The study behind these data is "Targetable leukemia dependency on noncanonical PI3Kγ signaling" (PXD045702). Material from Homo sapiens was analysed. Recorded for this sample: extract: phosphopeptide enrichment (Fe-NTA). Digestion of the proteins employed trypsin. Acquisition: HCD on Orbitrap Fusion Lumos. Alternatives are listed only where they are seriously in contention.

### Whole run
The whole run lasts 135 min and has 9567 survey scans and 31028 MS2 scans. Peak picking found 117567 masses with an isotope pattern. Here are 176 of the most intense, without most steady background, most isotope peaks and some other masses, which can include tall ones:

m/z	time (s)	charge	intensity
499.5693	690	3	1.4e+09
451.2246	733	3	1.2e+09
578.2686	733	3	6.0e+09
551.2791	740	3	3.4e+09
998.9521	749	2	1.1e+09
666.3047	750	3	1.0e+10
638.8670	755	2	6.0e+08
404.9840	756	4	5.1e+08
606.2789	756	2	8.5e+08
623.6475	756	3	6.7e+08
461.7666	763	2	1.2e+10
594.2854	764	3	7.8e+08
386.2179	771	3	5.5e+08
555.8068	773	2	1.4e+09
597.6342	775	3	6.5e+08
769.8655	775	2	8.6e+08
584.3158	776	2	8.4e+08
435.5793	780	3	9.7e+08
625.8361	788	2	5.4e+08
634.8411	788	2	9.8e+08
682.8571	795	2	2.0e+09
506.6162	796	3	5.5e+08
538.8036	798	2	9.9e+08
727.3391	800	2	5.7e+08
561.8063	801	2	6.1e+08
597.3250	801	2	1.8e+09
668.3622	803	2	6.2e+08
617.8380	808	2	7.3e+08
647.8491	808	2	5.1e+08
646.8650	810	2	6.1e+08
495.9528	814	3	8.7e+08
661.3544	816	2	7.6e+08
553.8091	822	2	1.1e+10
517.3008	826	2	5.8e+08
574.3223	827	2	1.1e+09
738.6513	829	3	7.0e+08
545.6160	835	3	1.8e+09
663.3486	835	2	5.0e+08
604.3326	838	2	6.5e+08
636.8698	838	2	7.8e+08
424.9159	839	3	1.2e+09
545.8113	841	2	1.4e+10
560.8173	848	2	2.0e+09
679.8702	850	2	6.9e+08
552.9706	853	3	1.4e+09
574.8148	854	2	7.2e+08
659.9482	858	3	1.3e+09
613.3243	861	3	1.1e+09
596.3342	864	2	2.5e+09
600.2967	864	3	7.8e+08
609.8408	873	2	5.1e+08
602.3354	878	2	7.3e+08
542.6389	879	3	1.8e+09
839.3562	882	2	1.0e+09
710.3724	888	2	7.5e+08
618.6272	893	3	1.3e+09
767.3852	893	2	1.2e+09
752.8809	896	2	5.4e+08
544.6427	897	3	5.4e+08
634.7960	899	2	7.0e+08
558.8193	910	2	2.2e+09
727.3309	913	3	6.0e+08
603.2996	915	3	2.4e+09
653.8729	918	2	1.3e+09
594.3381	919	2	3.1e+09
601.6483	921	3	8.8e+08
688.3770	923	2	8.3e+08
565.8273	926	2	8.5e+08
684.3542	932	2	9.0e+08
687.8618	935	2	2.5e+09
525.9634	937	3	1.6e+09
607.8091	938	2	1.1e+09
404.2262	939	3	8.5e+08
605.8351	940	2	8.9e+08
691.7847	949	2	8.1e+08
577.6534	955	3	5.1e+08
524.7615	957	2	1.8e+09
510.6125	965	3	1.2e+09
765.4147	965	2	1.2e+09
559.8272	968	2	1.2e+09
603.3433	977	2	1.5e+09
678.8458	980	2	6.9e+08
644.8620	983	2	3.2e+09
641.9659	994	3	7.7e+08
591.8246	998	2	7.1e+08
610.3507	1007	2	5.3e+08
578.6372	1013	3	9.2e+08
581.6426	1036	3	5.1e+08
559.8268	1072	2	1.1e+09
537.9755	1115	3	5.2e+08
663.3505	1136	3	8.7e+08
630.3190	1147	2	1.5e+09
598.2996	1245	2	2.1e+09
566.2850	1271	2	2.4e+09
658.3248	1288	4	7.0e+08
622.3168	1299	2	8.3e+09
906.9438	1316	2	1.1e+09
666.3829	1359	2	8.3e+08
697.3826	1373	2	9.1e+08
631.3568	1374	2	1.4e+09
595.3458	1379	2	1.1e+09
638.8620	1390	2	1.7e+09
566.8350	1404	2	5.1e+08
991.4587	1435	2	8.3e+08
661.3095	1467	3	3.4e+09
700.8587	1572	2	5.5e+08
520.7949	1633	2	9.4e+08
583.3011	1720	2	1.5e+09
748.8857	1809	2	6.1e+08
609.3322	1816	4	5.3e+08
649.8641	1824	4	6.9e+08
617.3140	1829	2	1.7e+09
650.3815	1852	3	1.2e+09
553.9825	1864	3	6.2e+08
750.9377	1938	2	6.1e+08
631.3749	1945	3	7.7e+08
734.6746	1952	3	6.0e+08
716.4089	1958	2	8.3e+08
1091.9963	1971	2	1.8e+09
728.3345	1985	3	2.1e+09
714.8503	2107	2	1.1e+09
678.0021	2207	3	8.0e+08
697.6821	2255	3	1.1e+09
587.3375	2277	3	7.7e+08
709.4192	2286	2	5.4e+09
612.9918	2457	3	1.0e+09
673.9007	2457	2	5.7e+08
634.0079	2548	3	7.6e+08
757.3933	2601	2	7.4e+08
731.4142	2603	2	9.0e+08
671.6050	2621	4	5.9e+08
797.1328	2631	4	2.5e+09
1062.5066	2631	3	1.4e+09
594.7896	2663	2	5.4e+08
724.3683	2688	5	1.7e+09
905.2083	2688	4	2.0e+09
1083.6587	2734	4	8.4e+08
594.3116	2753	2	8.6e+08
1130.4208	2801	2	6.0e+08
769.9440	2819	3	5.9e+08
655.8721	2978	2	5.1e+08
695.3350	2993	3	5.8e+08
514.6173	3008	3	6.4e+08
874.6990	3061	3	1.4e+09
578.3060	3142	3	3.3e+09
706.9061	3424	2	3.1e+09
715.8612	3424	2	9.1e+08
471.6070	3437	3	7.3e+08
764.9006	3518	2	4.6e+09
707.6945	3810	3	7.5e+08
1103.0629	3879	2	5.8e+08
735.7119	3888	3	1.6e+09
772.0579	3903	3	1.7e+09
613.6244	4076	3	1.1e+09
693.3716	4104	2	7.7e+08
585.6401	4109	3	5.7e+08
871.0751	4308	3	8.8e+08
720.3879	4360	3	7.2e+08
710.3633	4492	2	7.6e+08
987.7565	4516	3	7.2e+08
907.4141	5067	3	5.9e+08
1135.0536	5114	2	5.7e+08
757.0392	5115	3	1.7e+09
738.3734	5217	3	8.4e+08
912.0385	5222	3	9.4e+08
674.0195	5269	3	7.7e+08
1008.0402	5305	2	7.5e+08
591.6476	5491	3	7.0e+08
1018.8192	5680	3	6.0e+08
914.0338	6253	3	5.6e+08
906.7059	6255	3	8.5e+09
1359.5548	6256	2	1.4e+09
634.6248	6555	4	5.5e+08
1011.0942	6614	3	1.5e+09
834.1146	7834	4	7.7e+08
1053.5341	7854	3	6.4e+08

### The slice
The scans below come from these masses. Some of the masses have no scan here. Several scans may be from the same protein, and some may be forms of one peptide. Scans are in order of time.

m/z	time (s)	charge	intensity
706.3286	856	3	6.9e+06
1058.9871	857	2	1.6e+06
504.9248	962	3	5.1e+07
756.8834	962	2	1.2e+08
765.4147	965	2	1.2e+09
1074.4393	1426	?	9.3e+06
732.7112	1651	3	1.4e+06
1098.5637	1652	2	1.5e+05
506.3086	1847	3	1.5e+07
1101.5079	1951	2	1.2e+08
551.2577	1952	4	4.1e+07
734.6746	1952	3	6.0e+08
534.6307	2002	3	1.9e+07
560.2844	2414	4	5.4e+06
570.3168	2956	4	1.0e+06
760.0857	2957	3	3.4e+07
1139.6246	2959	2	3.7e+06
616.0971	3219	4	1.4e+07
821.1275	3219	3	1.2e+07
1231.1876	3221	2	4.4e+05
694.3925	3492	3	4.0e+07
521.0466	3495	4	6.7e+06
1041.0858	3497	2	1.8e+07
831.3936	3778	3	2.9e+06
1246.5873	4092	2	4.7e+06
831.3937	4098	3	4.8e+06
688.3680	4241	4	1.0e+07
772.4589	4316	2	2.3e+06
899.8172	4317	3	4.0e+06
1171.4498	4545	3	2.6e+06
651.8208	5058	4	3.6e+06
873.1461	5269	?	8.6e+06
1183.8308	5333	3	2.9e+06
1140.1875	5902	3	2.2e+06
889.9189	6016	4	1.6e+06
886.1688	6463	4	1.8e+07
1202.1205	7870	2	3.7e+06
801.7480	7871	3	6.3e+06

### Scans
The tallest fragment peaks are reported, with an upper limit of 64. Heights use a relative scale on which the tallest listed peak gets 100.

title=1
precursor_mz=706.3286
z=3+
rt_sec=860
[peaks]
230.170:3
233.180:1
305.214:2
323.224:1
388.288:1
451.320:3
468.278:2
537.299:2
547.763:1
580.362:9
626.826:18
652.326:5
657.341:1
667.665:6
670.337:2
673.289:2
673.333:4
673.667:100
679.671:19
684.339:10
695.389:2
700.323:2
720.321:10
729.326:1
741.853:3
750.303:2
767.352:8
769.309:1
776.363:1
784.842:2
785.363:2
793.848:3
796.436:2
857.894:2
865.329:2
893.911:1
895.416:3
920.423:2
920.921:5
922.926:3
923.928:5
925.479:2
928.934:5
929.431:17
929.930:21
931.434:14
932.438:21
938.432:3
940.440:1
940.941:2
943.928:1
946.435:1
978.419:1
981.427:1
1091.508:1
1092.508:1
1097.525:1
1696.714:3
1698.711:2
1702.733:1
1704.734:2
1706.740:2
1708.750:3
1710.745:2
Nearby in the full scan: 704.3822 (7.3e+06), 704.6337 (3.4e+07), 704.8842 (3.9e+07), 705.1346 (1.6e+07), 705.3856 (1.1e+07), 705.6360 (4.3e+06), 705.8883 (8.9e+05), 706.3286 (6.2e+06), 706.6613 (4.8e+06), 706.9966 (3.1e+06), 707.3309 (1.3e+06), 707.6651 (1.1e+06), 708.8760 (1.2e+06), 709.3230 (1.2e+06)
Annotation: 451.320 y1 +K(tmtpro), 580.362 y2 +E, 695.389 y3 +D, 796.436 y4 +T, 925.479 y5 +E, 626.826 y8²⁺ +GNR, 684.339 y9²⁺ +D, 741.853 y10²⁺ +D, 468.278 b1 +(tmtpro)-Y, 750.303 b3 +S(ph)D, 865.329 b4 +D, 769.309 b10²⁺, 776.363 y11-H3PO4²⁺, 537.299 b2-H3PO4, 652.326 b3-H3PO4, 767.352 b4-H3PO4, 547.763 b7-H3PO4²⁺, 720.321 b10-H3PO4²⁺, 784.842 b11-H3PO4²⁺, 673.667 precursor-H3PO4³⁺, 700.323 precursor-H2O³⁺, 305.214 tag ion
Suggested sequence: (tmtpro)-YS(ph)DDGNRETDEK(tmtpro) (confident)
Protein: RAB11-binding protein RELCH (RELCH, Q9P260)

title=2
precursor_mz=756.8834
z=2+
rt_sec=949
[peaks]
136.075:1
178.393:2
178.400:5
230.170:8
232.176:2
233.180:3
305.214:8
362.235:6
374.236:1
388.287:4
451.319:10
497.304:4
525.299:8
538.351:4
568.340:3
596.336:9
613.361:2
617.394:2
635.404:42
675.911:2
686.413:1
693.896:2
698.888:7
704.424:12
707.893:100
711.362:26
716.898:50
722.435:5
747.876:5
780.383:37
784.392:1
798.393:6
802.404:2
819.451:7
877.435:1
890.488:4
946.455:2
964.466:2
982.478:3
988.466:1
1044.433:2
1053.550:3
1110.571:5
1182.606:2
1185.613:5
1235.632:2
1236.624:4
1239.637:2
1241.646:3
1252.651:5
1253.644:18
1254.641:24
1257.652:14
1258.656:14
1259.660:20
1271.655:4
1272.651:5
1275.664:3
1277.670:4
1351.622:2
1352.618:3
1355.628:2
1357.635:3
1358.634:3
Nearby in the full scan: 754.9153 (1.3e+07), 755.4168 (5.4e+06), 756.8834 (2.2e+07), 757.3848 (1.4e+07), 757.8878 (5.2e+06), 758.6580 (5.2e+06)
Annotation: 451.319 y1 +K(tmtpro), 538.351 y2 +S, 635.404 y3 +P, 802.404 y4 +S(ph), 988.466 y6 +AD, 362.235 b1 +(tmtpro)-G, 525.299 b2 +Y, 596.336 b3 +A, 711.362 b4 +D, 617.394 y3-H2O, 704.424 y4-H3PO4, 784.392 y4-H2O, 819.451 y5-H3PO4, 890.488 y6-H3PO4, 1053.550 y7-H3PO4, 780.383 b5-H3PO4, 877.435 b6-H3PO4, 964.466 b7-H3PO4, 1044.433 b7-H2O, 497.304 a2, 568.340 a3, 707.893 precursor-H3PO4²⁺, 747.876 precursor-H2O²⁺, 136.075 imm. Y, 305.214 tag ion
Suggested sequence: (tmtpro)-GYADS(ph)PSK(tmtpro) (confident)
Protein: Adenylyl cyclase-associated protein 1 (CAP1, Q01518)

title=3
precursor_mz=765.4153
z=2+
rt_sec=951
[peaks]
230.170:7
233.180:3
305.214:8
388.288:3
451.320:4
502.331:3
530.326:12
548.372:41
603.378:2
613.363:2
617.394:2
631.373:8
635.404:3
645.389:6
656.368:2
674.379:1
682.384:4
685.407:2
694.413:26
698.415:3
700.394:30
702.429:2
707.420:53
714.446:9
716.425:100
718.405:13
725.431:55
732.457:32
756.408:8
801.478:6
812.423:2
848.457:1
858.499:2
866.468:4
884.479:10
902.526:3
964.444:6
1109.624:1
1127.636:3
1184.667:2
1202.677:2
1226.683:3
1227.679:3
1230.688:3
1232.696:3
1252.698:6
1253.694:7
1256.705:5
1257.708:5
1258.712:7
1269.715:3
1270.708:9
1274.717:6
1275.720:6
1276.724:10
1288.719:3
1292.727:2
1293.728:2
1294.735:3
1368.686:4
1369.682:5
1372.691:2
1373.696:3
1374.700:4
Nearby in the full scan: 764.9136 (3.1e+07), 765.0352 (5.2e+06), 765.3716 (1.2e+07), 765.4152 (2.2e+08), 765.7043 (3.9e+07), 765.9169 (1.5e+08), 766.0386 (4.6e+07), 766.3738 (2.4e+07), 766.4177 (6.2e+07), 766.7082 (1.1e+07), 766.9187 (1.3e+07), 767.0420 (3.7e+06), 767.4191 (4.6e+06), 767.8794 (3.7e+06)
Annotation: 451.320 y1 +K(tmtpro), 548.372 y2 +P, 635.404 y3 +S, 732.457 y4 +P, 530.326 b2 +(tmtpro)-PQ, 631.373 b3 +T, 617.394 y3-H2O, 714.446 y4-H2O, 801.478 y5-H3PO4, 902.526 y6-H3PO4, 613.363 b3-H2O, 700.394 b4-H3PO4, 884.479 b6-H3PO4, 964.444 b6-H2O, 502.331 a2, 603.378 a3, 716.425 precursor-H3PO4²⁺, 756.408 precursor-H2O²⁺, 305.214 tag ion
Suggested sequence: (tmtpro)-PQTS(ph)PSPK(tmtpro) (likely); else (tmtpro)-PQTSPS(ph)PK(tmtpro) (unlikely)
Protein: Adenylyl cyclase-associated protein 1 (CAP1, Q01518)

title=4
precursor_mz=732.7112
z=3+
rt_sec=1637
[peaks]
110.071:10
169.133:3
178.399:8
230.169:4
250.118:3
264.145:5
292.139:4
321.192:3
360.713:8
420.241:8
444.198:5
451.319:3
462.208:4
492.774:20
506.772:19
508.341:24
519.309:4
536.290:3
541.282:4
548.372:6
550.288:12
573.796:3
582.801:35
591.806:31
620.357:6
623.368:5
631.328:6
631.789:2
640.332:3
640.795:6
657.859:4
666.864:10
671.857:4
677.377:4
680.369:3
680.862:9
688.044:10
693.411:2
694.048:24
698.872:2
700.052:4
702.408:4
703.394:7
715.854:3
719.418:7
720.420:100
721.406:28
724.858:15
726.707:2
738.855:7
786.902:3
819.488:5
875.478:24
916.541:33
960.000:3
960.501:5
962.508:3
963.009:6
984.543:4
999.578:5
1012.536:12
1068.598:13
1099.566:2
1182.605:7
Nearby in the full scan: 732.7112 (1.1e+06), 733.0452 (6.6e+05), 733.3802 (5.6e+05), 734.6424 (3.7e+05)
Annotation: 451.319 y1 +K(tmtpro), 508.341 y2 +G, 623.368 y3 +D, 720.420 y4 +P, 360.713 y4²⁺, 819.488 y5 +V, 916.541 y6 +P, 420.241 b1 +(tmtpro)-D, 519.309 b2 +V, 620.357 b3 +T, 721.406 b4 +T, 875.478 b6 +PG, 1012.536 b7 +H, 506.772 b7²⁺, 1099.566 b8 +S, 550.288 b8²⁺, 640.795 b9²⁺ +T(ph), 738.855 b11²⁺ +PV, 702.408 y4-H2O, 999.578 y7-H3PO4, 703.394 b4-H2O, 541.282 b8-H2O²⁺, 1182.605 b9-H3PO4, 591.806 b9-H3PO4²⁺, 631.789 b9-H2O²⁺, 640.332 b10-H3PO4²⁺, 693.411 a4, 984.543 a7, 700.052 precursor-H3PO4³⁺, 726.707 precursor-H2O³⁺, 292.139 internal-PGH, 110.071 imm. H
Suggested sequence: (tmtpro)-DVTTPGHST(ph)PVPDGK(tmtpro) (confident)
Protein: Mediator of RNA polymerase II transcription subunit 13-like (MED13L, Q71F56)

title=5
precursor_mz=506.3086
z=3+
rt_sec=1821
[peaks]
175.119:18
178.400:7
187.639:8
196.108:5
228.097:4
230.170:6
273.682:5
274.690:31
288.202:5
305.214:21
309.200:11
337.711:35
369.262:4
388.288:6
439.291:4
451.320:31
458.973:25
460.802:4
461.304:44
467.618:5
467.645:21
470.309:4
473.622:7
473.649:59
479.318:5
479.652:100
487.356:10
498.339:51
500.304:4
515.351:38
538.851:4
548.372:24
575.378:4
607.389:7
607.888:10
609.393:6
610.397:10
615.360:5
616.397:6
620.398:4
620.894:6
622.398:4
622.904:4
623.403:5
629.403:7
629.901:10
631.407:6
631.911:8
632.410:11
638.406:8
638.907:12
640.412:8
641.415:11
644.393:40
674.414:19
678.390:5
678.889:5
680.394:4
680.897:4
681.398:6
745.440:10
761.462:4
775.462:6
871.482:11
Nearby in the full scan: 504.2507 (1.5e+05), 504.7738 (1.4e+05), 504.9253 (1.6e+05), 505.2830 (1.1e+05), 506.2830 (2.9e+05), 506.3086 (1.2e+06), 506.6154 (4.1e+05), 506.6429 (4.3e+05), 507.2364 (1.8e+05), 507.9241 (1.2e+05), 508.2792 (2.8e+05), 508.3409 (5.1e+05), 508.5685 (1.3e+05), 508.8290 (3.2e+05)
Annotation: 175.119 y1 +R, 288.202 y2 +L, 498.339 y4 +PI, 369.262 b1²⁺ +(tmtpro)-K(tmtpro), 615.360 b5²⁺, 461.304 b3-H3PO4²⁺, 473.649 precursor-H3PO4³⁺, 500.304 precursor-H2O³⁺, 305.214 tag ion
Suggested sequence: (tmtpro)-K(tmtpro)TT(ph)PILR (probable)
Protein: Condensin complex subunit 1 (NCAPD2, Q15021)

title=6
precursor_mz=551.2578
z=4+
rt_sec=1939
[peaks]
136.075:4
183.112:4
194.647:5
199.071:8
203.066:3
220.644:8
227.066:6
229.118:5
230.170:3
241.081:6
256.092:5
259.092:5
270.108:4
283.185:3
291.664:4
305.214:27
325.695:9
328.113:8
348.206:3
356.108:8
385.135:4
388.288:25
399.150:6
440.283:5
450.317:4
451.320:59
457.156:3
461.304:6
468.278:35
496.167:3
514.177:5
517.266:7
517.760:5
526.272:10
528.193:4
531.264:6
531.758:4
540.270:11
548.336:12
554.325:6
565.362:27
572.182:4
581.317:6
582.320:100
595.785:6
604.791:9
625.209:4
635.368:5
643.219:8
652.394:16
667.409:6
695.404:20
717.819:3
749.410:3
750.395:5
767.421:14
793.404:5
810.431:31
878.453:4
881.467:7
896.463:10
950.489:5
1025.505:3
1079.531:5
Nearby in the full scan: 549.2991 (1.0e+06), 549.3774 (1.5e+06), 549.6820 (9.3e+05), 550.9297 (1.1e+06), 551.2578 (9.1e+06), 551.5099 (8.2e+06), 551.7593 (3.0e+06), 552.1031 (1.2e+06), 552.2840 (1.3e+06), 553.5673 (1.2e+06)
Annotation: 451.320 y1 +K(tmtpro), 565.362 y2 +N, 283.185 y2²⁺, 652.394 y3 +S, 767.421 y4 +D, 896.463 y5 +E, 1025.505 y6 +E, 468.278 b1 +(tmtpro)-Y, 582.320 b2 +N, 695.404 b3 +L, 810.431 b4 +D, 881.467 b5 +A, 548.336 y2-NH3, 635.368 y3-NH3, 749.410 y4-H2O, 750.395 y4-NH3, 878.453 y5-H2O, 793.404 b4-NH3, 950.489 b6-H3PO4, 1079.531 b7-H3PO4, 440.283 a1, 554.325 a2, 667.409 a3, 203.066 internal-DS, 229.118 internal-LD, 241.081 internal-EE-H2O, 259.092 internal-EE, 136.075 imm. Y, 305.214 tag ion
Suggested sequence: (tmtpro)-YNLDAS(ph)EEEDSNK(tmtpro) (confident)
Protein: Zinc finger Ran-binding domain-containing protein 2 (ZRANB2, O95218)

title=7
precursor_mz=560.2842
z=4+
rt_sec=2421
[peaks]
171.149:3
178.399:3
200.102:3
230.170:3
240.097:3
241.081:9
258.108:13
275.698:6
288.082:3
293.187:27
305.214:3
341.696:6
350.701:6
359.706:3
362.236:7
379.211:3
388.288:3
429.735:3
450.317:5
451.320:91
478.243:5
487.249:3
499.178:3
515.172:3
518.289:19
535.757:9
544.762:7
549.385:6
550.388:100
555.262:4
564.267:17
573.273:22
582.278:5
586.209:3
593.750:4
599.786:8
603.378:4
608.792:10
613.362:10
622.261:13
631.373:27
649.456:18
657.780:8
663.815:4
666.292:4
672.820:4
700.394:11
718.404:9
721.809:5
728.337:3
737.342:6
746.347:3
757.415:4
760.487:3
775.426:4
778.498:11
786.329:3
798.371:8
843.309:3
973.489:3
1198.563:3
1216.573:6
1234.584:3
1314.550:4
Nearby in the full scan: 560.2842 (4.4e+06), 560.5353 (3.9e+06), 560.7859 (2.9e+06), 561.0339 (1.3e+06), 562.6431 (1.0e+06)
Annotation: 451.320 y1 +K(tmtpro), 550.388 y2 +V, 275.698 y2²⁺, 649.456 y3 +V, 778.498 y4 +E, 362.236 b1 +(tmtpro)-G, 760.487 y4-H2O, 518.289 b3-H3PO4, 631.373 b4-H3PO4, 718.404 b5-H3PO4, 798.371 b5-H2O, 775.426 b6-H3PO4, 1234.584 b11-H3PO4, 1314.550 b11-H2O, 200.102 internal-AQ, 240.097 internal-QE-H2O, 258.108 internal-QE, 288.082 internal-DDG, 305.214 tag ion
Suggested sequence: (tmtpro)-GSS(ph)LSGTDDGAQEVVK(tmtpro) (possible); else (tmtpro)-GS(ph)SLSGTDDGAQEVVK(tmtpro) (unlikely)
Protein: Brefeldin A-inhibited guanine nucleotide-exchange protein 2 (ARFGEF2, Q9Y6D5)

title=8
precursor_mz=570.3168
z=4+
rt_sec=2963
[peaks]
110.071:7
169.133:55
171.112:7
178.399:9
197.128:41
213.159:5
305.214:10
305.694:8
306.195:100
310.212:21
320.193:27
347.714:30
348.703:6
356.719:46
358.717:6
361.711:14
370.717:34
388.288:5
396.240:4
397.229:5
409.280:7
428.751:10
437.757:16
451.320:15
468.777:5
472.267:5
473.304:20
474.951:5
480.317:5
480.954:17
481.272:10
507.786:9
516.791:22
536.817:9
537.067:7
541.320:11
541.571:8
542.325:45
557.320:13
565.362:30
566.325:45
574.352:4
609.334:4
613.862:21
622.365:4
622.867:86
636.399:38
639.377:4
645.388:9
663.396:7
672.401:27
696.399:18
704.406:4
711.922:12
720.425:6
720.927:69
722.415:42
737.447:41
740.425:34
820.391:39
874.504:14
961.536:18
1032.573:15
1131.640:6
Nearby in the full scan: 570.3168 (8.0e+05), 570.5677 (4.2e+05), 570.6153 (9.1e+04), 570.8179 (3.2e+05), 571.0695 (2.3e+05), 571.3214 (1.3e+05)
Annotation: 451.320 y1 +K(tmtpro), 565.362 y2 +N, 636.399 y3 +A, 737.447 y4 +T, 874.504 y5 +H, 437.757 y5²⁺, 961.536 y6 +S, 481.272 y6²⁺, 1032.573 y7 +A, 516.791 y7²⁺, 1131.640 y8 +V, 566.325 y8²⁺, 622.867 y9²⁺ +I, 672.401 y10²⁺ +V, 720.927 y11²⁺ +P, 480.954 y11³⁺, 473.304 b2 +(tmtpro)-PA, 720.425 y4-NH3, 428.751 y5-H2O²⁺, 472.267 y6-H2O²⁺, 507.786 y7-H2O²⁺, 557.320 y8-H2O²⁺, 613.862 y9-H2O²⁺, 663.396 y10-H2O²⁺, 711.922 y11-H2O²⁺, 542.325 b3-H3PO4, 639.377 b4-H3PO4, 740.425 b5-H3PO4, 820.391 b5-H2O, 722.415 b12-H3PO4²⁺, 169.133 internal-PV-CO, 171.112 internal-VA, 197.128 internal-PV, 213.159 internal-VI, 310.212 internal-PVI, 409.280 internal-PVIV, 480.317 internal-PVIVA, 110.071 imm. H, 305.214 tag ion
Suggested sequence: (tmtpro)-PAS(ph)PTPVIVASHTANK(tmtpro) (confident)
Protein: Coatomer subunit beta' (COPB2, P35606)

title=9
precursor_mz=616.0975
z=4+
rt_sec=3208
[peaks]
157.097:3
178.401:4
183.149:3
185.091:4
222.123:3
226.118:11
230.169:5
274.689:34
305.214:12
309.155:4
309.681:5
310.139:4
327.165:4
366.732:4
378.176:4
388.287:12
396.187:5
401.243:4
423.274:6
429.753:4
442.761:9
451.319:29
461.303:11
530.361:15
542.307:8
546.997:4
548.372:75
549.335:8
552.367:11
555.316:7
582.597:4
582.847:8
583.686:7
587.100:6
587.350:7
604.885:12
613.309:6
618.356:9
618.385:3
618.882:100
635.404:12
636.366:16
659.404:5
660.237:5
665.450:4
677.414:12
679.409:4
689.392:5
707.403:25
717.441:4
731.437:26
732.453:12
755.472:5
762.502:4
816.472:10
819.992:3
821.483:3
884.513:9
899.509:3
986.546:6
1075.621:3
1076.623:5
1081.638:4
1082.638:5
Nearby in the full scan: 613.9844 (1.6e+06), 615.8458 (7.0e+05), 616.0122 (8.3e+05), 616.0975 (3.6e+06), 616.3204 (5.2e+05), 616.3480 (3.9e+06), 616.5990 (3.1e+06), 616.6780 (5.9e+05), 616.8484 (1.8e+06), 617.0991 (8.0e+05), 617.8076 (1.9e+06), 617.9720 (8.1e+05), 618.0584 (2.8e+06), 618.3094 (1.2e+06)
Annotation: 451.319 y1 +K(tmtpro), 548.372 y2 +P, 274.689 y2²⁺, 635.404 y3 +S, 732.453 y4 +P, 366.732 y4²⁺, 613.309 y8²⁺, 549.335 b2 +(tmtpro)-PF, 636.366 b3 +S, 707.403 b4 +A, 618.882 b6²⁺ +PK(tmtpro), 731.437 b8²⁺ +PQ, 530.361 y2-H2O, 401.243 y5-H3PO4²⁺, 618.356 b3-H2O, 689.392 b4-H2O, 816.472 b10-H3PO4²⁺, 679.409 a4, 157.097 internal-PS-CO, 185.091 internal-PS, 226.118 internal-PQ, 309.155 internal-PQT-H2O, 327.165 internal-PQT, 755.472 internal-PK(tmtpro)PQ, 305.214 tag ion
Suggested sequence: (tmtpro)-PFSAPK(tmtpro)PQTS(ph)PSPK(tmtpro) (probable)
Protein: Adenylyl cyclase-associated protein 1 (CAP1, Q01518)

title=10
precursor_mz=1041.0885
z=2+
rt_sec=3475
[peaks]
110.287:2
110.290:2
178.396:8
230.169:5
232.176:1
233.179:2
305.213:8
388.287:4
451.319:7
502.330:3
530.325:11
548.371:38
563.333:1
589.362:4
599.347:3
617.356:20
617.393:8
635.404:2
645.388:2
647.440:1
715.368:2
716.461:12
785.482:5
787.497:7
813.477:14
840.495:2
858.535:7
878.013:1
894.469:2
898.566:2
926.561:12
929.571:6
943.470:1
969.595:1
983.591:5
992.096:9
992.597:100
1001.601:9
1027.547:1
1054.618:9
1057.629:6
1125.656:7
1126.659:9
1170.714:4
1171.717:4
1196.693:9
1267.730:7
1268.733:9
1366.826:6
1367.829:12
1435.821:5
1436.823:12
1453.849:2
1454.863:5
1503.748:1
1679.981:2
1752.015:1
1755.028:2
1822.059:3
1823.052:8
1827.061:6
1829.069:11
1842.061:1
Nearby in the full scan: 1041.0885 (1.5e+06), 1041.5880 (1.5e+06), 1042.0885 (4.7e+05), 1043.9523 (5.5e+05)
Annotation: 451.319 y1 +K(tmtpro), 548.371 y2 +P, 715.368 y3 +S(ph), 1027.547 y7, 530.325 b2 +(tmtpro)-PQ, 617.356 b3 +S, 813.477 b5 +PV, 926.561 b6 +I, 1054.618 b7 +Q, 1125.656 b8 +A, 1196.693 b9 +A, 1267.730 b10 +A, 617.393 y3-H3PO4, 716.461 y4-H3PO4, 787.497 y5-H3PO4, 858.535 y6-H3PO4, 929.571 y7-H3PO4, 1057.629 y8-H3PO4, 1170.714 y9-H3PO4, 599.347 b3-H2O, 1435.821 b12-H3PO4, 502.330 a2, 589.362 a3, 785.482 a5, 898.566 a6, 992.096 precursor-H3PO4²⁺, 305.213 tag ion, 1126.659 b8+i, 1171.717 y9-H3PO4+i, 1268.733 b10+i
Suggested sequence: (tmtpro)-PQSPVIQAAAVS(ph)PK(tmtpro) (confident)
Protein: Brefeldin A-inhibited guanine nucleotide-exchange protein 2 (ARFGEF2, Q9Y6D5)

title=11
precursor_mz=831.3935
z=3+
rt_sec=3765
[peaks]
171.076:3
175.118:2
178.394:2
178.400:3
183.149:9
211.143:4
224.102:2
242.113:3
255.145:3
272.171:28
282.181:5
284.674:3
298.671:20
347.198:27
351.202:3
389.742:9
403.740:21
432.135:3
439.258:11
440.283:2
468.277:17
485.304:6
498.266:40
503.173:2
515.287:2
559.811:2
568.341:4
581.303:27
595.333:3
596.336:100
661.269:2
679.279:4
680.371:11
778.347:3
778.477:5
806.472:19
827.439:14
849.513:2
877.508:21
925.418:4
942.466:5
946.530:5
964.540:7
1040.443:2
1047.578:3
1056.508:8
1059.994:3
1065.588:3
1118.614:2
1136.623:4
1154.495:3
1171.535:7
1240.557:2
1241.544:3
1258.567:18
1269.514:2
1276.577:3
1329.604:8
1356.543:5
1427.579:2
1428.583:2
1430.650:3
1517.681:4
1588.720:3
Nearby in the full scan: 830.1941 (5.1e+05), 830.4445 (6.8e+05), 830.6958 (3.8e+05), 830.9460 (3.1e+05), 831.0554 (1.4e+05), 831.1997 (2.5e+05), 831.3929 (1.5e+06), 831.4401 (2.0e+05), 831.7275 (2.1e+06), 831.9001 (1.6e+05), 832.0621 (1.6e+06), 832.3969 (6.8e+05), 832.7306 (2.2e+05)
Annotation: 175.118 y1 +R, 272.171 y2 +P, 498.266 y4 +PE, 679.279 y5 +T(ph), 778.347 y6 +V, 925.418 y7 +F, 1040.443 y8 +D, 1154.495 y9 +N, 1269.514 y10 +D, 1356.543 y11 +S, 1427.579 y12 +A, 468.277 b1 +(tmtpro)-Y, 596.336 b2 +Q, 806.472 b4 +PL, 877.508 b5 +A, 964.540 b6 +S, 1065.588 b7 +T, 1136.623 b8 +A, 255.145 y2-NH3, 581.303 y5-H3PO4, 661.269 y5-H2O, 680.371 y6-H3PO4, 827.439 y7-H3PO4, 942.466 y8-H3PO4, 1056.508 y9-H3PO4, 1171.535 y10-H3PO4, 1258.567 y11-H3PO4, 1329.604 y12-H3PO4, 1430.650 y13-H3PO4, 1517.681 y14-H3PO4, 1588.720 y15-H3PO4, 946.530 b6-H2O, 1047.578 b7-H2O, 1118.614 b8-H2O, 440.283 a1, 568.341 a2, 778.477 a4, 849.513 a5, 183.149 internal-PL-CO, 211.143 internal-PL, 282.181 internal-PLA, 432.135 internal-SDND, 1428.583 y12+i
Suggested sequence: (tmtpro)-YQPLASTASDNDFVT(ph)PEPR (confident)
Protein: Condensin complex subunit 1 (NCAPD2, Q15021)

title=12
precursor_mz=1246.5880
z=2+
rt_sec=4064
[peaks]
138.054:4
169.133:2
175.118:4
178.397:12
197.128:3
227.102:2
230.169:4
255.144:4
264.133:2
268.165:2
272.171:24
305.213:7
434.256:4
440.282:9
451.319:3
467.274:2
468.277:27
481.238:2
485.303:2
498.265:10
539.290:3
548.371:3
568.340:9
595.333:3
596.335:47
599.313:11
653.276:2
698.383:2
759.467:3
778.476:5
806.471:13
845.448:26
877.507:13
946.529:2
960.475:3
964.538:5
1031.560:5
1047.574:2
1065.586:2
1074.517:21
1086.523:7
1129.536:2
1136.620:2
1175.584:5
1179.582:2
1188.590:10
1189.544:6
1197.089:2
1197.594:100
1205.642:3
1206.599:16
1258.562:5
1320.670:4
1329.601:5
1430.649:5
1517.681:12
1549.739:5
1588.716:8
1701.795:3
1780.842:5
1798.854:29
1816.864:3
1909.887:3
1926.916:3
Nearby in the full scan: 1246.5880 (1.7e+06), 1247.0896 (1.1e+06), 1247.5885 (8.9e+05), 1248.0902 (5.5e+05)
The same neutral mass as scan 11, at another charge, but 5 min later. A modification may sit on another residue here, which would move the fragments between the two sites. Shared peaks include scan 11's b4, b5, b6, b7, b8, y1, y2 and y4.
Annotation: 175.118 y1 +R, 272.171 y2 +P, 498.265 y4 +PE, 599.313 y5 +T, 698.383 y6 +V, 845.448 y7 +F, 960.475 y8 +D, 1074.517 y9 +N, 1189.544 y10 +D, 468.277 b1 +(tmtpro)-Y, 596.335 b2 +Q, 806.471 b4 +PL, 877.507 b5 +A, 964.538 b6 +S, 1065.586 b7 +T, 1136.620 b8 +A, 255.144 y2-NH3, 481.238 y4-NH3, 1258.562 y11-H3PO4, 1329.601 y12-H3PO4, 1430.649 y13-H3PO4, 1517.681 y14-H3PO4, 1588.716 y15-H3PO4, 1701.795 y16-H3PO4, 1798.854 y17-H3PO4, 1926.916 y18-H3PO4, 946.529 b6-H2O, 1047.574 b7-H2O, 1205.642 b9-H3PO4, 1320.670 b10-H3PO4, 1549.739 b12-H3PO4, 440.282 a1, 568.340 a2, 778.476 a4, 1197.594 precursor-H3PO4²⁺, 227.102 internal-PE, 305.213 tag ion
Suggested sequence: (tmtpro)-YQPLASTAS(ph)DNDFVTPEPR (confident)
Protein: Condensin complex subunit 1 (NCAPD2, Q15021)

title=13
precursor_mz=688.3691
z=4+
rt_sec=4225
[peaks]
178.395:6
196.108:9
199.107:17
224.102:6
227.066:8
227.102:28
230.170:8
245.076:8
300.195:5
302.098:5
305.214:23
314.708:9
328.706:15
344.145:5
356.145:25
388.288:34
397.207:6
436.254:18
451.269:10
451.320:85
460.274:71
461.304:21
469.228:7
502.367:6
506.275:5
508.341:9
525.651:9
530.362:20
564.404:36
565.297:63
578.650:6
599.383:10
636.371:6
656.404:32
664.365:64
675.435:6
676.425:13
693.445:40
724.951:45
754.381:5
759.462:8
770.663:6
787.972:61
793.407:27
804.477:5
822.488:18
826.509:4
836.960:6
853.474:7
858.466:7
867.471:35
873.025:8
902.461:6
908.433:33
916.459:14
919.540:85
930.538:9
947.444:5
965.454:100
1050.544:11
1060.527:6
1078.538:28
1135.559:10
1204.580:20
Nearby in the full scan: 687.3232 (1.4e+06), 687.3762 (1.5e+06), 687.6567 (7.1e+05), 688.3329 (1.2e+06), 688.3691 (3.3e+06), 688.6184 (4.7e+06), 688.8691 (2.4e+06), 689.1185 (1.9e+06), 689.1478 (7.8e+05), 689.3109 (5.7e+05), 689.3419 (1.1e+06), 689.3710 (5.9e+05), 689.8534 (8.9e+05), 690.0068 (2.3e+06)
Annotation: 451.320 y1 +K(tmtpro), 564.404 y2 +I, 693.445 y3 +E, 822.488 y4 +E, 919.540 y5 +P, 460.274 y5²⁺, 676.425 y6²⁺ +K(tmtpro), 724.951 y7²⁺ +P, 836.960 y9²⁺ +GS(ph), 436.254 b1 +(tmtpro)-M, 565.297 b2 +E, 664.365 b3 +V, 793.407 b4 +E, 908.433 b5 +D, 965.454 b6 +G, 1078.538 b7 +L, 1135.559 b8 +G, 916.459 b11²⁺ +S(ph)PK(tmtpro), 675.435 y3-H2O, 804.477 y4-H2O, 451.269 y5-H2O²⁺, 759.462 y8-H3PO4²⁺, 787.972 y9-H3PO4²⁺, 873.025 y11-H3PO4²⁺, 930.538 y12-H3PO4²⁺, 947.444 b6-H2O, 1060.527 b7-H2O, 1204.580 b9-H3PO4, 867.471 b11-H3PO4²⁺, 636.371 a3, 1050.544 a7, 199.107 internal-PE-CO, 227.066 internal-ED-H2O, 227.102 internal-PE, 245.076 internal-ED, 302.098 internal-EDG, 344.145 internal-VED, 356.145 internal-PEE, 469.228 internal-PEEI, 502.367 internal-PK(tmtpro)-CO, 530.362 internal-PK(tmtpro), 754.381 internal-GS(ph)PK(tmtpro), 305.214 tag ion
Suggested sequence: (tmtpro)-MEVEDGLGS(ph)PK(tmtpro)PEEIK(tmtpro) (confident)
Protein: Mediator of RNA polymerase II transcription subunit 13-like (MED13L, Q71F56)

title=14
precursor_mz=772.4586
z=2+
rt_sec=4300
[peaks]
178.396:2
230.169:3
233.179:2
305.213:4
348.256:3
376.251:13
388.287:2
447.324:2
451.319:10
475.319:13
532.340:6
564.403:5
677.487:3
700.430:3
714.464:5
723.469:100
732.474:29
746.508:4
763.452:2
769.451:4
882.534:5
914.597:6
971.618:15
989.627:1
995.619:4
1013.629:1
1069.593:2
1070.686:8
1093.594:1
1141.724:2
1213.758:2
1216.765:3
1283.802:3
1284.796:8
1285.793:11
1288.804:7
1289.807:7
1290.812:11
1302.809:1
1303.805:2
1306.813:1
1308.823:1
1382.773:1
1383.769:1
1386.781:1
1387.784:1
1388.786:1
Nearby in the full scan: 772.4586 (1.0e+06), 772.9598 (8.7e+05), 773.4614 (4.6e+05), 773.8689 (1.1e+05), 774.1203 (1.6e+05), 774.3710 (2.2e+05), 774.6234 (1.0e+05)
Annotation: 451.319 y1 +K(tmtpro), 564.403 y2 +L, 677.487 y3 +I, 1069.593 y7, 376.251 b1 +(tmtpro)-A, 475.319 b2 +V, 532.340 b3 +G, 700.430 b5 +PA, 1093.594 b8 +S(ph)IL, 746.508 y4-H3PO4, 914.597 y6-H3PO4, 971.618 y7-H3PO4, 1070.686 y8-H3PO4, 769.451 b6-H3PO4, 882.534 b7-H3PO4, 995.619 b8-H3PO4, 348.256 a1, 447.324 a2, 723.469 precursor-H3PO4²⁺, 763.452 precursor-H2O²⁺, 305.213 tag ion
Suggested sequence: (tmtpro)-AVGPAS(ph)ILK(tmtpro) (confident)
Protein: Zinc finger Ran-binding domain-containing protein 2 (ZRANB2, O95218)

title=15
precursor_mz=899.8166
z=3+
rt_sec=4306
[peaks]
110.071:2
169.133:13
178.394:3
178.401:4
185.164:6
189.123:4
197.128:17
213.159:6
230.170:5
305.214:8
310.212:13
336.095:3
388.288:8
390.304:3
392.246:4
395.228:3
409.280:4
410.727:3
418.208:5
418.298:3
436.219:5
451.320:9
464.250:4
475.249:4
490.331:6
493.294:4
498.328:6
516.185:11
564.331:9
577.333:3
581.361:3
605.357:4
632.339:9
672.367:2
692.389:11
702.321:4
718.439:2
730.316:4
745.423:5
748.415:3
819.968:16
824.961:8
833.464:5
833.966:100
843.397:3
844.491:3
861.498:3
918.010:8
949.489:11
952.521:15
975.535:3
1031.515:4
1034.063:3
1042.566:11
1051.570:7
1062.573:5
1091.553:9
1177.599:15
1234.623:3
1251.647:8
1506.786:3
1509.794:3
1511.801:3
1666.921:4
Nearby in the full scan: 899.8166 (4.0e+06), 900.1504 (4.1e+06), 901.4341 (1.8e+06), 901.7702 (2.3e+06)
Annotation: 189.123 y2 +VA, 498.328 y5 +PVI, 1031.515 y10, 392.246 b1 +(tmtpro)-S, 493.294 b2 +T, 564.331 b3 +A, 692.389 b4 +Q, 949.489 b6 +QE, 1062.573 b7 +L, 1177.599 b8 +D, 1234.623 b9 +G, 1666.921 b10 +K(tmtpro), 833.966 b10²⁺, 918.010 b12²⁺ +PA, 581.361 y6-H2O, 824.961 b10-H2O²⁺, 952.521 b13-H3PO4²⁺, 1051.570 b15-H3PO4²⁺, 1091.553 b15-H2O²⁺, 169.133 internal-PV-CO, 185.164 internal-VI-CO, 197.128 internal-PV, 213.159 internal-VI, 310.212 internal-PVI, 336.095 internal-PAS(ph), 395.228 internal-PTPV, 409.280 internal-PVIV, 490.331 internal-GK(tmtpro), 605.357 internal-DGK(tmtpro), 718.439 internal-LDGK(tmtpro), 305.214 tag ion
Suggested sequence: (tmtpro)-STAQQELDGK(tmtpro)PAS(ph)PTPVIVA (probable)
Protein: Coatomer subunit beta' (COPB2, P35606)

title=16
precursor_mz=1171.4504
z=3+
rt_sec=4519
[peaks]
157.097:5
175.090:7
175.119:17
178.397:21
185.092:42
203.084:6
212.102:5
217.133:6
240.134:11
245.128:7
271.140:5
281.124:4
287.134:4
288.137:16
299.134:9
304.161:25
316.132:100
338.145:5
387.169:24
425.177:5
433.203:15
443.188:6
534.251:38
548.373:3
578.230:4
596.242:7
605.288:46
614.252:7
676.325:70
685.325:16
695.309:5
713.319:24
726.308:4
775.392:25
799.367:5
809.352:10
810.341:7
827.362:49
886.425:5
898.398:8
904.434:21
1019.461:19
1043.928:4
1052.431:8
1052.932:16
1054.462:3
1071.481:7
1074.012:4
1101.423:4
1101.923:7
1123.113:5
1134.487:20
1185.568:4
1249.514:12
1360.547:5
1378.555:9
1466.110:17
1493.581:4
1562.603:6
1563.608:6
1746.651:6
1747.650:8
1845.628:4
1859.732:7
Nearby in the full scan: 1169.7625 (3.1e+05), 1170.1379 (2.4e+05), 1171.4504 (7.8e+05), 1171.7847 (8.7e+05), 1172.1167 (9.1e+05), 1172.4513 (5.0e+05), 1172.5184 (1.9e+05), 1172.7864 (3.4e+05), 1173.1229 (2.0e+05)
Annotation: 175.119 y1 +R, 304.161 y2 +E, 433.203 y3 +E, 534.251 y4 +T, 605.288 y5 +A, 676.325 y6 +A, 775.392 y7 +V, 904.434 y8 +E, 1019.461 y9 +D, 1134.487 y10 +D, 1249.514 y11 +D, 1378.555 y12 +E, 1493.581 y13 +D, 185.092 b2 +(ac)-AA, 316.132 b3 +M, 387.169 b4 +A, 287.134 y2-NH3, 886.425 y8-H2O, 1360.547 y12-H2O, 1562.603 y14-H3PO4, 1845.628 y16-NH3, 1101.423 y19-H2O²⁺, 1101.923 y19-NH3²⁺, 157.097 a2, 288.137 a3, 175.090 internal-AM-CO, 203.084 internal-AM, 212.102 internal-NP, 217.133 internal-PF-CO, 245.128 internal-PF, 271.140 internal-GVN, 1563.608 y14-H3PO4+i
Suggested sequence: (ac)-AAMAPGGS(ph)GSGGGVNPFLSDS(ph)DEDDDEVAATEER (unlikely); else (ac)-AAMAPGGSGSGGGVNPFLS(ph)DS(ph)DEDDDEVAATEER (unlikely); else (ac)-AAMAPGGSGS(ph)GGGVNPFLSDS(ph)DEDDDEVAATEER (unlikely); else (ac)-AAMAPGGS(ph)GSGGGVNPFLS(ph)DSDEDDDEVAATEER (unlikely)
Protein: RAB11-binding protein RELCH (RELCH, Q9P260)

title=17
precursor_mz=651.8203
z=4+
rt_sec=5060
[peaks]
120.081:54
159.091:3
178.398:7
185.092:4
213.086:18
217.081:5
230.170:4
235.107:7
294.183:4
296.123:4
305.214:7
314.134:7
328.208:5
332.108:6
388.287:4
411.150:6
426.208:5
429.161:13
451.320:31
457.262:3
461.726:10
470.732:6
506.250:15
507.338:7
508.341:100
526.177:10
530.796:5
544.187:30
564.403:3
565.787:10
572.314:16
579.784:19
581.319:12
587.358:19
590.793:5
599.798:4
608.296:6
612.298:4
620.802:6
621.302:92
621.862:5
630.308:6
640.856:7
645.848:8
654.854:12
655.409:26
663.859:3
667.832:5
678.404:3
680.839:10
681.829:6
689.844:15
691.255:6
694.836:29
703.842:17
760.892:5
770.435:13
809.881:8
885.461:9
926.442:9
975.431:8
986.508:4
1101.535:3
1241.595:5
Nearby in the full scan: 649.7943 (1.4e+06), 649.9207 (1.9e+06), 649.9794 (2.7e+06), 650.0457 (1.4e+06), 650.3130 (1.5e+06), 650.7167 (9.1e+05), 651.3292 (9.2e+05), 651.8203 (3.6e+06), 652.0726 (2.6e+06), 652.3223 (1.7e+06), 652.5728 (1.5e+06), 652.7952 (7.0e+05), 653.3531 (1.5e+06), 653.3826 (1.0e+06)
Annotation: 451.320 y1 +K(tmtpro), 508.341 y2 +G, 655.409 y3 +F, 328.208 y3²⁺, 770.435 y4 +D, 885.461 y5 +D, 986.508 y6 +T, 1101.535 y7 +D, 599.798 y8²⁺ +P, 470.732 b6²⁺, 506.250 b7²⁺ +A, 579.784 b8²⁺ +F, 630.308 b9²⁺ +T, 703.842 b10²⁺ +F, 809.881 b12²⁺ +PD, 975.431 b15²⁺ +TDD, 590.793 y8-H2O²⁺, 587.358 b3-H3PO4, 294.183 b3-H3PO4²⁺, 426.208 b5-H2O²⁺, 461.726 b6-H2O²⁺, 457.262 b7-H3PO4²⁺, 530.796 b8-H3PO4²⁺, 1241.595 b9-H2O, 581.319 b9-H3PO4²⁺, 621.302 b9-H2O²⁺, 654.854 b10-H3PO4²⁺, 694.836 b10-H2O²⁺, 760.892 b12-H3PO4²⁺, 926.442 b15-H3PO4²⁺, 185.092 internal-PS, 213.086 internal-PD, 217.081 internal-DT, 296.123 internal-PDT-H2O, 314.134 internal-PDT, 332.108 internal-DTD, 429.161 internal-PDTD, 544.187 internal-PDTDD, 691.255 internal-PDTDDF, 120.081 imm. F, 305.214 tag ion
Suggested sequence: (tmtpro)-RGS(ph)PSAAFTFPDTDDFGK(tmtpro) (probable)
Protein: Tetratricopeptide repeat protein 7A (TTC7A, Q9ULT0)

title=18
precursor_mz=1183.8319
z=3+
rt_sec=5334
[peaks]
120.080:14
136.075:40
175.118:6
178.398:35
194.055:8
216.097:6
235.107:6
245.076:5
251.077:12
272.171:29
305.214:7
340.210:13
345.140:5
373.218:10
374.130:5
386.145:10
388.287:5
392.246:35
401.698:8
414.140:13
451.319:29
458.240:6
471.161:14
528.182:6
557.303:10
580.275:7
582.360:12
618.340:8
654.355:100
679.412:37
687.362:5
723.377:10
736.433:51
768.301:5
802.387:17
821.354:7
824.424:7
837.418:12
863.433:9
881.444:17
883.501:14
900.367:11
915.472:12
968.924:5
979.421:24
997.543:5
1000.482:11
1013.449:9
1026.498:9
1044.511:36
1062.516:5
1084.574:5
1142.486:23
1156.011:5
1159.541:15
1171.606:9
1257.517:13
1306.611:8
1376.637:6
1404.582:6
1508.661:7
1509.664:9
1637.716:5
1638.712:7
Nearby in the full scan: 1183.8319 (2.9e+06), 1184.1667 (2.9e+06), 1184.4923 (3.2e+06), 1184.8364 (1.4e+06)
Annotation: 175.118 y1 +R, 272.171 y2 +P, 373.218 y3 +T, 557.303 y5 +PS, 654.355 y6 +P, 821.354 y7 +S(ph), 979.421 y9 +GT, 392.246 b1 +(tmtpro)-S, 618.340 b3 +PE, 900.367 b5 +S(ph)D, 1013.449 b6 +L, 1142.486 b7 +E, 1257.517 b8 +D, 1404.582 b9 +F, 723.377 y7-H3PO4, 824.424 y8-H3PO4, 881.444 y9-H3PO4, 687.362 b4-H3PO4, 802.387 b5-H3PO4, 915.472 b6-H3PO4, 1044.511 b7-H3PO4, 1159.541 b8-H3PO4, 1306.611 b9-H3PO4, 1508.661 b11-H3PO4, 1637.716 b12-H3PO4, 216.097 internal-TN, 235.107 internal-FS, 245.076 internal-ED, 345.140 internal-ETN, 120.080 imm. F, 136.075 imm. Y, 305.214 tag ion, 1509.664 b11-H3PO4+i, 1638.712 b12-H3PO4+i
Suggested sequence: (tmtpro)-SPES(ph)DLEDFSDETNTENLYGTS(ph)PPSTPR (confident)
Protein: Mitogen-activated protein kinase kinase kinase 4 (MAP3K4, Q9Y6R4)

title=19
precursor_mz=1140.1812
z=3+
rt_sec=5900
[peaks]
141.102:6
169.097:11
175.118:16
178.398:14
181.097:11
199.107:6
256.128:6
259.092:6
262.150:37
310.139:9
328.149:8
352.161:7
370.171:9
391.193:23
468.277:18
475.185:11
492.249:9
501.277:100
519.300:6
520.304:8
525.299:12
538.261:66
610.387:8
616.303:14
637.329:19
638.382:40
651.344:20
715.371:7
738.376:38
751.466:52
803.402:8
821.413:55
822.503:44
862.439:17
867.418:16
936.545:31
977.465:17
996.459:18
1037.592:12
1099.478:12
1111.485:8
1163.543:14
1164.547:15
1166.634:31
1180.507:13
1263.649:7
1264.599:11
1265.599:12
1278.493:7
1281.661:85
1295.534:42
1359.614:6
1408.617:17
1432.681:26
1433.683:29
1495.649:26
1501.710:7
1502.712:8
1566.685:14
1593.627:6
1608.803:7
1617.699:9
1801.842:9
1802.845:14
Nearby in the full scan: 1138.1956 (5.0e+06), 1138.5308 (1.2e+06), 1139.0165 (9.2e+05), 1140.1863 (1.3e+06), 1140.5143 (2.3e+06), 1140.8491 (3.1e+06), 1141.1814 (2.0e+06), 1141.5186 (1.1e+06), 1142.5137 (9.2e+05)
Annotation: 175.118 y1 +R, 501.277 y4 +PTQ, 616.303 y5 +D, 715.371 y6 +V, 862.439 y7 +F, 977.465 y8 +D, 1163.543 y9 +W, 1264.599 y10 +T, 1432.681 y12 +PA, 1801.842 y16, 520.304 b2 +(tmtpro)-SQ, 651.344 b3 +M, 738.376 b4 +S, 1359.614 b9, 1617.699 b11 +EE, 821.413 b5-H3PO4, 1099.478 b7-H2O, 256.128 internal-PAS, 370.171 internal-PASN, 538.261 internal-PASNPA, 1164.547 y9+i, 1265.599 y10+i, 1433.683 y12+i, 1802.845 y16+i
Suggested sequence: (tmtpro)-SQMST(ph)PTLEEEPASNPATWDFVDPTQR (probable)
Protein: Mediator of RNA polymerase II transcription subunit 13-like (MED13L, Q71F56)

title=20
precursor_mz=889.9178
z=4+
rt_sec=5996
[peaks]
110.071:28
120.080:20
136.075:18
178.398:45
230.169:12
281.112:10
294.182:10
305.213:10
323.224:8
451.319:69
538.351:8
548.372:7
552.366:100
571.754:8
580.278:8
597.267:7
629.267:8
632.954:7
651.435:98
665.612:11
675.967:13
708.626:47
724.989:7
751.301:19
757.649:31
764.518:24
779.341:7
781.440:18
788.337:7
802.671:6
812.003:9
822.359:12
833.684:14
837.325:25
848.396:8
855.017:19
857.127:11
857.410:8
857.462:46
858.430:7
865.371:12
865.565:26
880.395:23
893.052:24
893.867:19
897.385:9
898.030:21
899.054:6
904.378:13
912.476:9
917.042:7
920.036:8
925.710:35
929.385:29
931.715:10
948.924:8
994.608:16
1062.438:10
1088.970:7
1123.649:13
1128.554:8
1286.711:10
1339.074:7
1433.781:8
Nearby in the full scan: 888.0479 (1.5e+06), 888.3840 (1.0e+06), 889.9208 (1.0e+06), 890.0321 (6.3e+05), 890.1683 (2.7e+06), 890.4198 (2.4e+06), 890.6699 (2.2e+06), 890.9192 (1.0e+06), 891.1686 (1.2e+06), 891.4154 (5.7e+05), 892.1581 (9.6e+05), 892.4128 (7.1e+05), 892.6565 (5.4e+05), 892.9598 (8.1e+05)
Annotation: 451.319 y1 +K(tmtpro), 552.366 y2 +T, 651.435 y3 +V, 764.518 y4 +I, 865.565 y5 +T, 994.608 y6 +E, 1123.649 y7 +E, 1286.711 y8 +Y, 1433.781 y9 +F, 571.754 b6²⁺, 629.267 b7²⁺ +D, 751.301 b9²⁺ +ED, 837.325 b11²⁺ +GD, 893.867 b12²⁺ +L, 929.385 b13²⁺ +A, 665.612 b14³⁺ +H, 1062.438 b15²⁺ +E, 708.626 b15³⁺, 757.649 b16³⁺ +F, 812.003 b17³⁺ +Y, 855.017 b18³⁺ +E, 898.030 b19³⁺ +E, 931.715 b20³⁺ +T, 294.182 b3-H3PO4²⁺, 580.278 b7-H3PO4²⁺, 788.337 b11-H3PO4²⁺, 880.395 b13-H3PO4²⁺, 948.924 b14-H3PO4²⁺, 110.071 imm. H, 120.080 imm. F, 136.075 imm. Y, 305.213 tag ion
Suggested sequence: (tmtpro)-RGS(ph)M(ox)FYDEDGDLAHEFYEETIVTK(tmtpro) (confident)
Protein: Tumor suppressor candidate 2 (TUSC2, O75896)

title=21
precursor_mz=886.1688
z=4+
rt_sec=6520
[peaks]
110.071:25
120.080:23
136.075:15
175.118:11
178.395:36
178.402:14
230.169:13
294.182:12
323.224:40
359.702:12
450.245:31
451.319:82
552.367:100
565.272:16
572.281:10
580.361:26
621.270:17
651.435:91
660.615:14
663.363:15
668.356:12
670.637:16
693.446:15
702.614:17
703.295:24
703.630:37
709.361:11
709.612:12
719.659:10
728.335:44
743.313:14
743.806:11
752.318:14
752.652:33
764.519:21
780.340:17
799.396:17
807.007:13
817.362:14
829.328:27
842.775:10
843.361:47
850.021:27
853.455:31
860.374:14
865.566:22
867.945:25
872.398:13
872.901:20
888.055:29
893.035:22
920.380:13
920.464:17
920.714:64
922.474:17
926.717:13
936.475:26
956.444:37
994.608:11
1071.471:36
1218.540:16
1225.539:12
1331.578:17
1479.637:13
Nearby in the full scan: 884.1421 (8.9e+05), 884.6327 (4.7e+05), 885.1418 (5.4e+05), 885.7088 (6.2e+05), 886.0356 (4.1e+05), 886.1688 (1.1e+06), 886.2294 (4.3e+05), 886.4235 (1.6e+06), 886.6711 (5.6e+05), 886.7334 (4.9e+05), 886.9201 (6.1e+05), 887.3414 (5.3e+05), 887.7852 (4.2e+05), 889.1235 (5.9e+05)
Annotation: 451.319 y1 +K(tmtpro), 552.367 y2 +T, 651.435 y3 +V, 764.519 y4 +I, 865.566 y5 +T, 994.608 y6 +E, 621.270 b7²⁺, 829.328 b11²⁺, 703.295 b15³⁺, 752.318 b16³⁺ +F, 294.182 b3-H3PO4²⁺, 359.702 b4-H3PO4²⁺, 572.281 b7-H3PO4²⁺, 780.340 b11-H3PO4²⁺, 872.398 b13-H3PO4²⁺, 110.071 imm. H, 120.080 imm. F, 136.075 imm. Y, 703.630 b15³⁺+i, 752.652 b16³⁺+i, 872.901 b13-H3PO4²⁺+i
Suggested sequence: (tmtpro)-RGS(ph)MFYDEDGDLAHEFYEETIVTK(tmtpro) as its M+1 isotope (confident)
Protein: Tumor suppressor candidate 2 (TUSC2, O75896)

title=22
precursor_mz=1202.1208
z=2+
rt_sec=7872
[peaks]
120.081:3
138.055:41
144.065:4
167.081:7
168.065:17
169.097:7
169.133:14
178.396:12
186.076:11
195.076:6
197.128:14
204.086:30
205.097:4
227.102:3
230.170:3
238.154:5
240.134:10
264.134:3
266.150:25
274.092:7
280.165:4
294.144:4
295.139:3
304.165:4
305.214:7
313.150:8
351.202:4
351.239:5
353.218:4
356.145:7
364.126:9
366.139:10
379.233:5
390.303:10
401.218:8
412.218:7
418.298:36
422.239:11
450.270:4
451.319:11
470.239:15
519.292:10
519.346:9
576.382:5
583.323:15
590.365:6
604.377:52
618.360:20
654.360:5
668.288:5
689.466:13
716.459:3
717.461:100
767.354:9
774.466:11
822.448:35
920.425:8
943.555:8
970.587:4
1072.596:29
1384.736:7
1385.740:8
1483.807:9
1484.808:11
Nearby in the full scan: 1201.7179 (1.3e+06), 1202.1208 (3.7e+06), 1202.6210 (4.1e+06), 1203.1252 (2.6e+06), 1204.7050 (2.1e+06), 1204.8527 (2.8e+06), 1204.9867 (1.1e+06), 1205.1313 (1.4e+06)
Annotation: 205.097 y1 +W, 304.165 y2 +V, 401.218 y3 +P, 920.425 y8, 418.298 b1 +(tmtpro)-I, 604.377 b2 +W, 717.461 b3 +I, 943.555 b5 +PE, 1072.596 b6 +E, 1384.736 b9 +PSQ, 1483.807 b10 +V, 470.239 y4-H3PO4, 583.323 y5-H3PO4, 654.360 y6-H3PO4, 822.448 y8-H3PO4, 390.303 a1, 576.382 a2, 689.466 a3, 169.097 internal-PA, 169.133 internal-VP-CO, 197.128 internal-VP, 227.102 internal-PE, 240.134 internal-PAA, 295.139 internal-PSQ-H2O, 313.150 internal-PSQ, 353.218 internal-PAAL, 356.145 internal-PEE, 364.126 internal-S(ph)PV, 412.218 internal-PSQV, 668.288 internal-PEEPSQ, 305.214 tag ion, 1385.740 b9+i, 1484.808 b10+i
Suggested sequence: (tmtpro)-IWIPEEPSQVPAALS(ph)PVW (confident)
Protein: Brefeldin A-inhibited guanine nucleotide-exchange protein 2 (ARFGEF2, Q9Y6D5)

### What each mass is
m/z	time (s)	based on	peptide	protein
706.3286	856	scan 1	(tmtpro)-YS(ph)DDGNRETDEK(tmtpro)	RELCH
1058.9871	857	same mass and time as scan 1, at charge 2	(tmtpro)-YS(ph)DDGNRETDEK(tmtpro)	RELCH
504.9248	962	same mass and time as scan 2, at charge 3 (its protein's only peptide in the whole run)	(tmtpro)-GYADS(ph)PSK(tmtpro)	CAP1 (rests on one peptide)
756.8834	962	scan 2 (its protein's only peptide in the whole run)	(tmtpro)-GYADS(ph)PSK(tmtpro)	CAP1 (rests on one peptide)
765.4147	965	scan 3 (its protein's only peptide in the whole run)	(tmtpro)-PQTS(ph)PSPK(tmtpro) (site uncertain)	CAP1 (rests on one peptide)
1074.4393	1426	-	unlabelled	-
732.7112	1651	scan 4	(tmtpro)-DVTTPGHST(ph)PVPDGK(tmtpro)	MED13L
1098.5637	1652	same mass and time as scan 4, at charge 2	(tmtpro)-DVTTPGHST(ph)PVPDGK(tmtpro)	MED13L
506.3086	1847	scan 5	(tmtpro)-K(tmtpro)TT(ph)PILR	NCAPD2
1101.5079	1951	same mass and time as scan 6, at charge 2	(tmtpro)-YNLDAS(ph)EEEDSNK(tmtpro)	ZRANB2
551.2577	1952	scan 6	(tmtpro)-YNLDAS(ph)EEEDSNK(tmtpro)	ZRANB2
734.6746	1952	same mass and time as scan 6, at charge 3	(tmtpro)-YNLDAS(ph)EEEDSNK(tmtpro)	ZRANB2
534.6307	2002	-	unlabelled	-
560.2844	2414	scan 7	(tmtpro)-GSS(ph)LSGTDDGAQEVVK(tmtpro) (site uncertain)	ARFGEF2
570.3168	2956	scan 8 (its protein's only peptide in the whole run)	(tmtpro)-PAS(ph)PTPVIVASHTANK(tmtpro)	COPB2 (rests on one peptide)
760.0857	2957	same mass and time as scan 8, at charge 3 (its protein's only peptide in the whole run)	(tmtpro)-PAS(ph)PTPVIVASHTANK(tmtpro)	COPB2 (rests on one peptide)
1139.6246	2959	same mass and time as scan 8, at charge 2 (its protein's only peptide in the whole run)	(tmtpro)-PAS(ph)PTPVIVASHTANK(tmtpro)	COPB2 (rests on one peptide)
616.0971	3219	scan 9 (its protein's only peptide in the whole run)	(tmtpro)-PFSAPK(tmtpro)PQTS(ph)PSPK(tmtpro)	CAP1 (rests on one peptide)
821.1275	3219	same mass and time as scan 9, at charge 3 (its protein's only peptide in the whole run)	(tmtpro)-PFSAPK(tmtpro)PQTS(ph)PSPK(tmtpro)	CAP1 (rests on one peptide)
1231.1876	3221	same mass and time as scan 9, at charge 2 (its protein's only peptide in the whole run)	(tmtpro)-PFSAPK(tmtpro)PQTS(ph)PSPK(tmtpro)	CAP1 (rests on one peptide)
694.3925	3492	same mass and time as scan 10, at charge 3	(tmtpro)-PQSPVIQAAAVS(ph)PK(tmtpro)	ARFGEF2
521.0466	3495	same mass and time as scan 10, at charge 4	(tmtpro)-PQSPVIQAAAVS(ph)PK(tmtpro)	ARFGEF2
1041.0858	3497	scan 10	(tmtpro)-PQSPVIQAAAVS(ph)PK(tmtpro)	ARFGEF2
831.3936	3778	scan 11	(tmtpro)-YQPLASTASDNDFVT(ph)PEPR	NCAPD2
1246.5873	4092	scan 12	(tmtpro)-YQPLASTAS(ph)DNDFVTPEPR	NCAPD2
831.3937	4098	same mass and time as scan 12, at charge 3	(tmtpro)-YQPLASTAS(ph)DNDFVTPEPR	NCAPD2
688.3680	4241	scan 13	(tmtpro)-MEVEDGLGS(ph)PK(tmtpro)PEEIK(tmtpro)	MED13L
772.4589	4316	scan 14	(tmtpro)-AVGPAS(ph)ILK(tmtpro)	ZRANB2
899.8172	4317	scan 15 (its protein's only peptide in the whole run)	(tmtpro)-STAQQELDGK(tmtpro)PAS(ph)PTPVIVA	COPB2 (rests on one peptide)
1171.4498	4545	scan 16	(ac)-AAMAPGGS(ph)GSGGGVNPFLSDS(ph)DEDDDEVAATEER (site uncertain)	RELCH
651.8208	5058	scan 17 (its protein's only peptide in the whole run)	(tmtpro)-RGS(ph)PSAAFTFPDTDDFGK(tmtpro)	TTC7A (rests on one peptide)
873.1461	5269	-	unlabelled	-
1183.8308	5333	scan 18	(tmtpro)-SPES(ph)DLEDFSDETNTENLYGTS(ph)PPSTPR	MAP3K4
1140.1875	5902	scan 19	(tmtpro)-SQMST(ph)PTLEEEPASNPATWDFVDPTQR	MED13L
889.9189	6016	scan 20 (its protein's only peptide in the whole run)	(tmtpro)-RGS(ph)M(ox)FYDEDGDLAHEFYEETIVTK(tmtpro)	TUSC2 (rests on one peptide)
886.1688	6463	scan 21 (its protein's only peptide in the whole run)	(tmtpro)-RGS(ph)MFYDEDGDLAHEFYEETIVTK(tmtpro) as its M+1 isotope	TUSC2 (rests on one peptide)
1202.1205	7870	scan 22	(tmtpro)-IWIPEEPSQVPAALS(ph)PVW	ARFGEF2
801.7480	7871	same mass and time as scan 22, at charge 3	(tmtpro)-IWIPEEPSQVPAALS(ph)PVW	ARFGEF2

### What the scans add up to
- Scans 1 and 16: 2 peptides of RAB11-binding protein RELCH (RELCH, Q9P260). These scans cover residues 2-35 and 192-203 of its 1216 residues.
- Scans 2, 3 and 9: 3 peptides of Adenylyl cyclase-associated protein 1 (CAP1, Q01518). These scans cover residues 30-37 and 299-312 of its 475 residues.
- Scans 4, 13 and 19: 3 peptides of Mediator of RNA polymerase II transcription subunit 13-like (MED13L, Q71F56). These scans cover residues 394-420, 755-769 and 915-930 of its 2210 residues.
- Scans 5, 11 and 12: 2 peptides of Condensin complex subunit 1 (NCAPD2, Q15021). These scans cover residues 1325-1343 and 1387-1393 of its 1401 residues.
- Scans 6 and 14: 2 peptides of Zinc finger Ran-binding domain-containing protein 2 (ZRANB2, O95218). These scans cover residues 138-146 and 183-195 of its 330 residues.
- Scans 7, 10 and 22: 3 peptides of Brefeldin A-inhibited guanine nucleotide-exchange protein 2 (ARFGEF2, Q9Y6D5). These scans cover residues 216-229, 275-290 and 1768-1785 of its 1785 residues.
- Scans 8 and 15: 2 peptides of Coatomer subunit beta' (COPB2, P35606). These scans cover residues 847-872 of its 906 residues.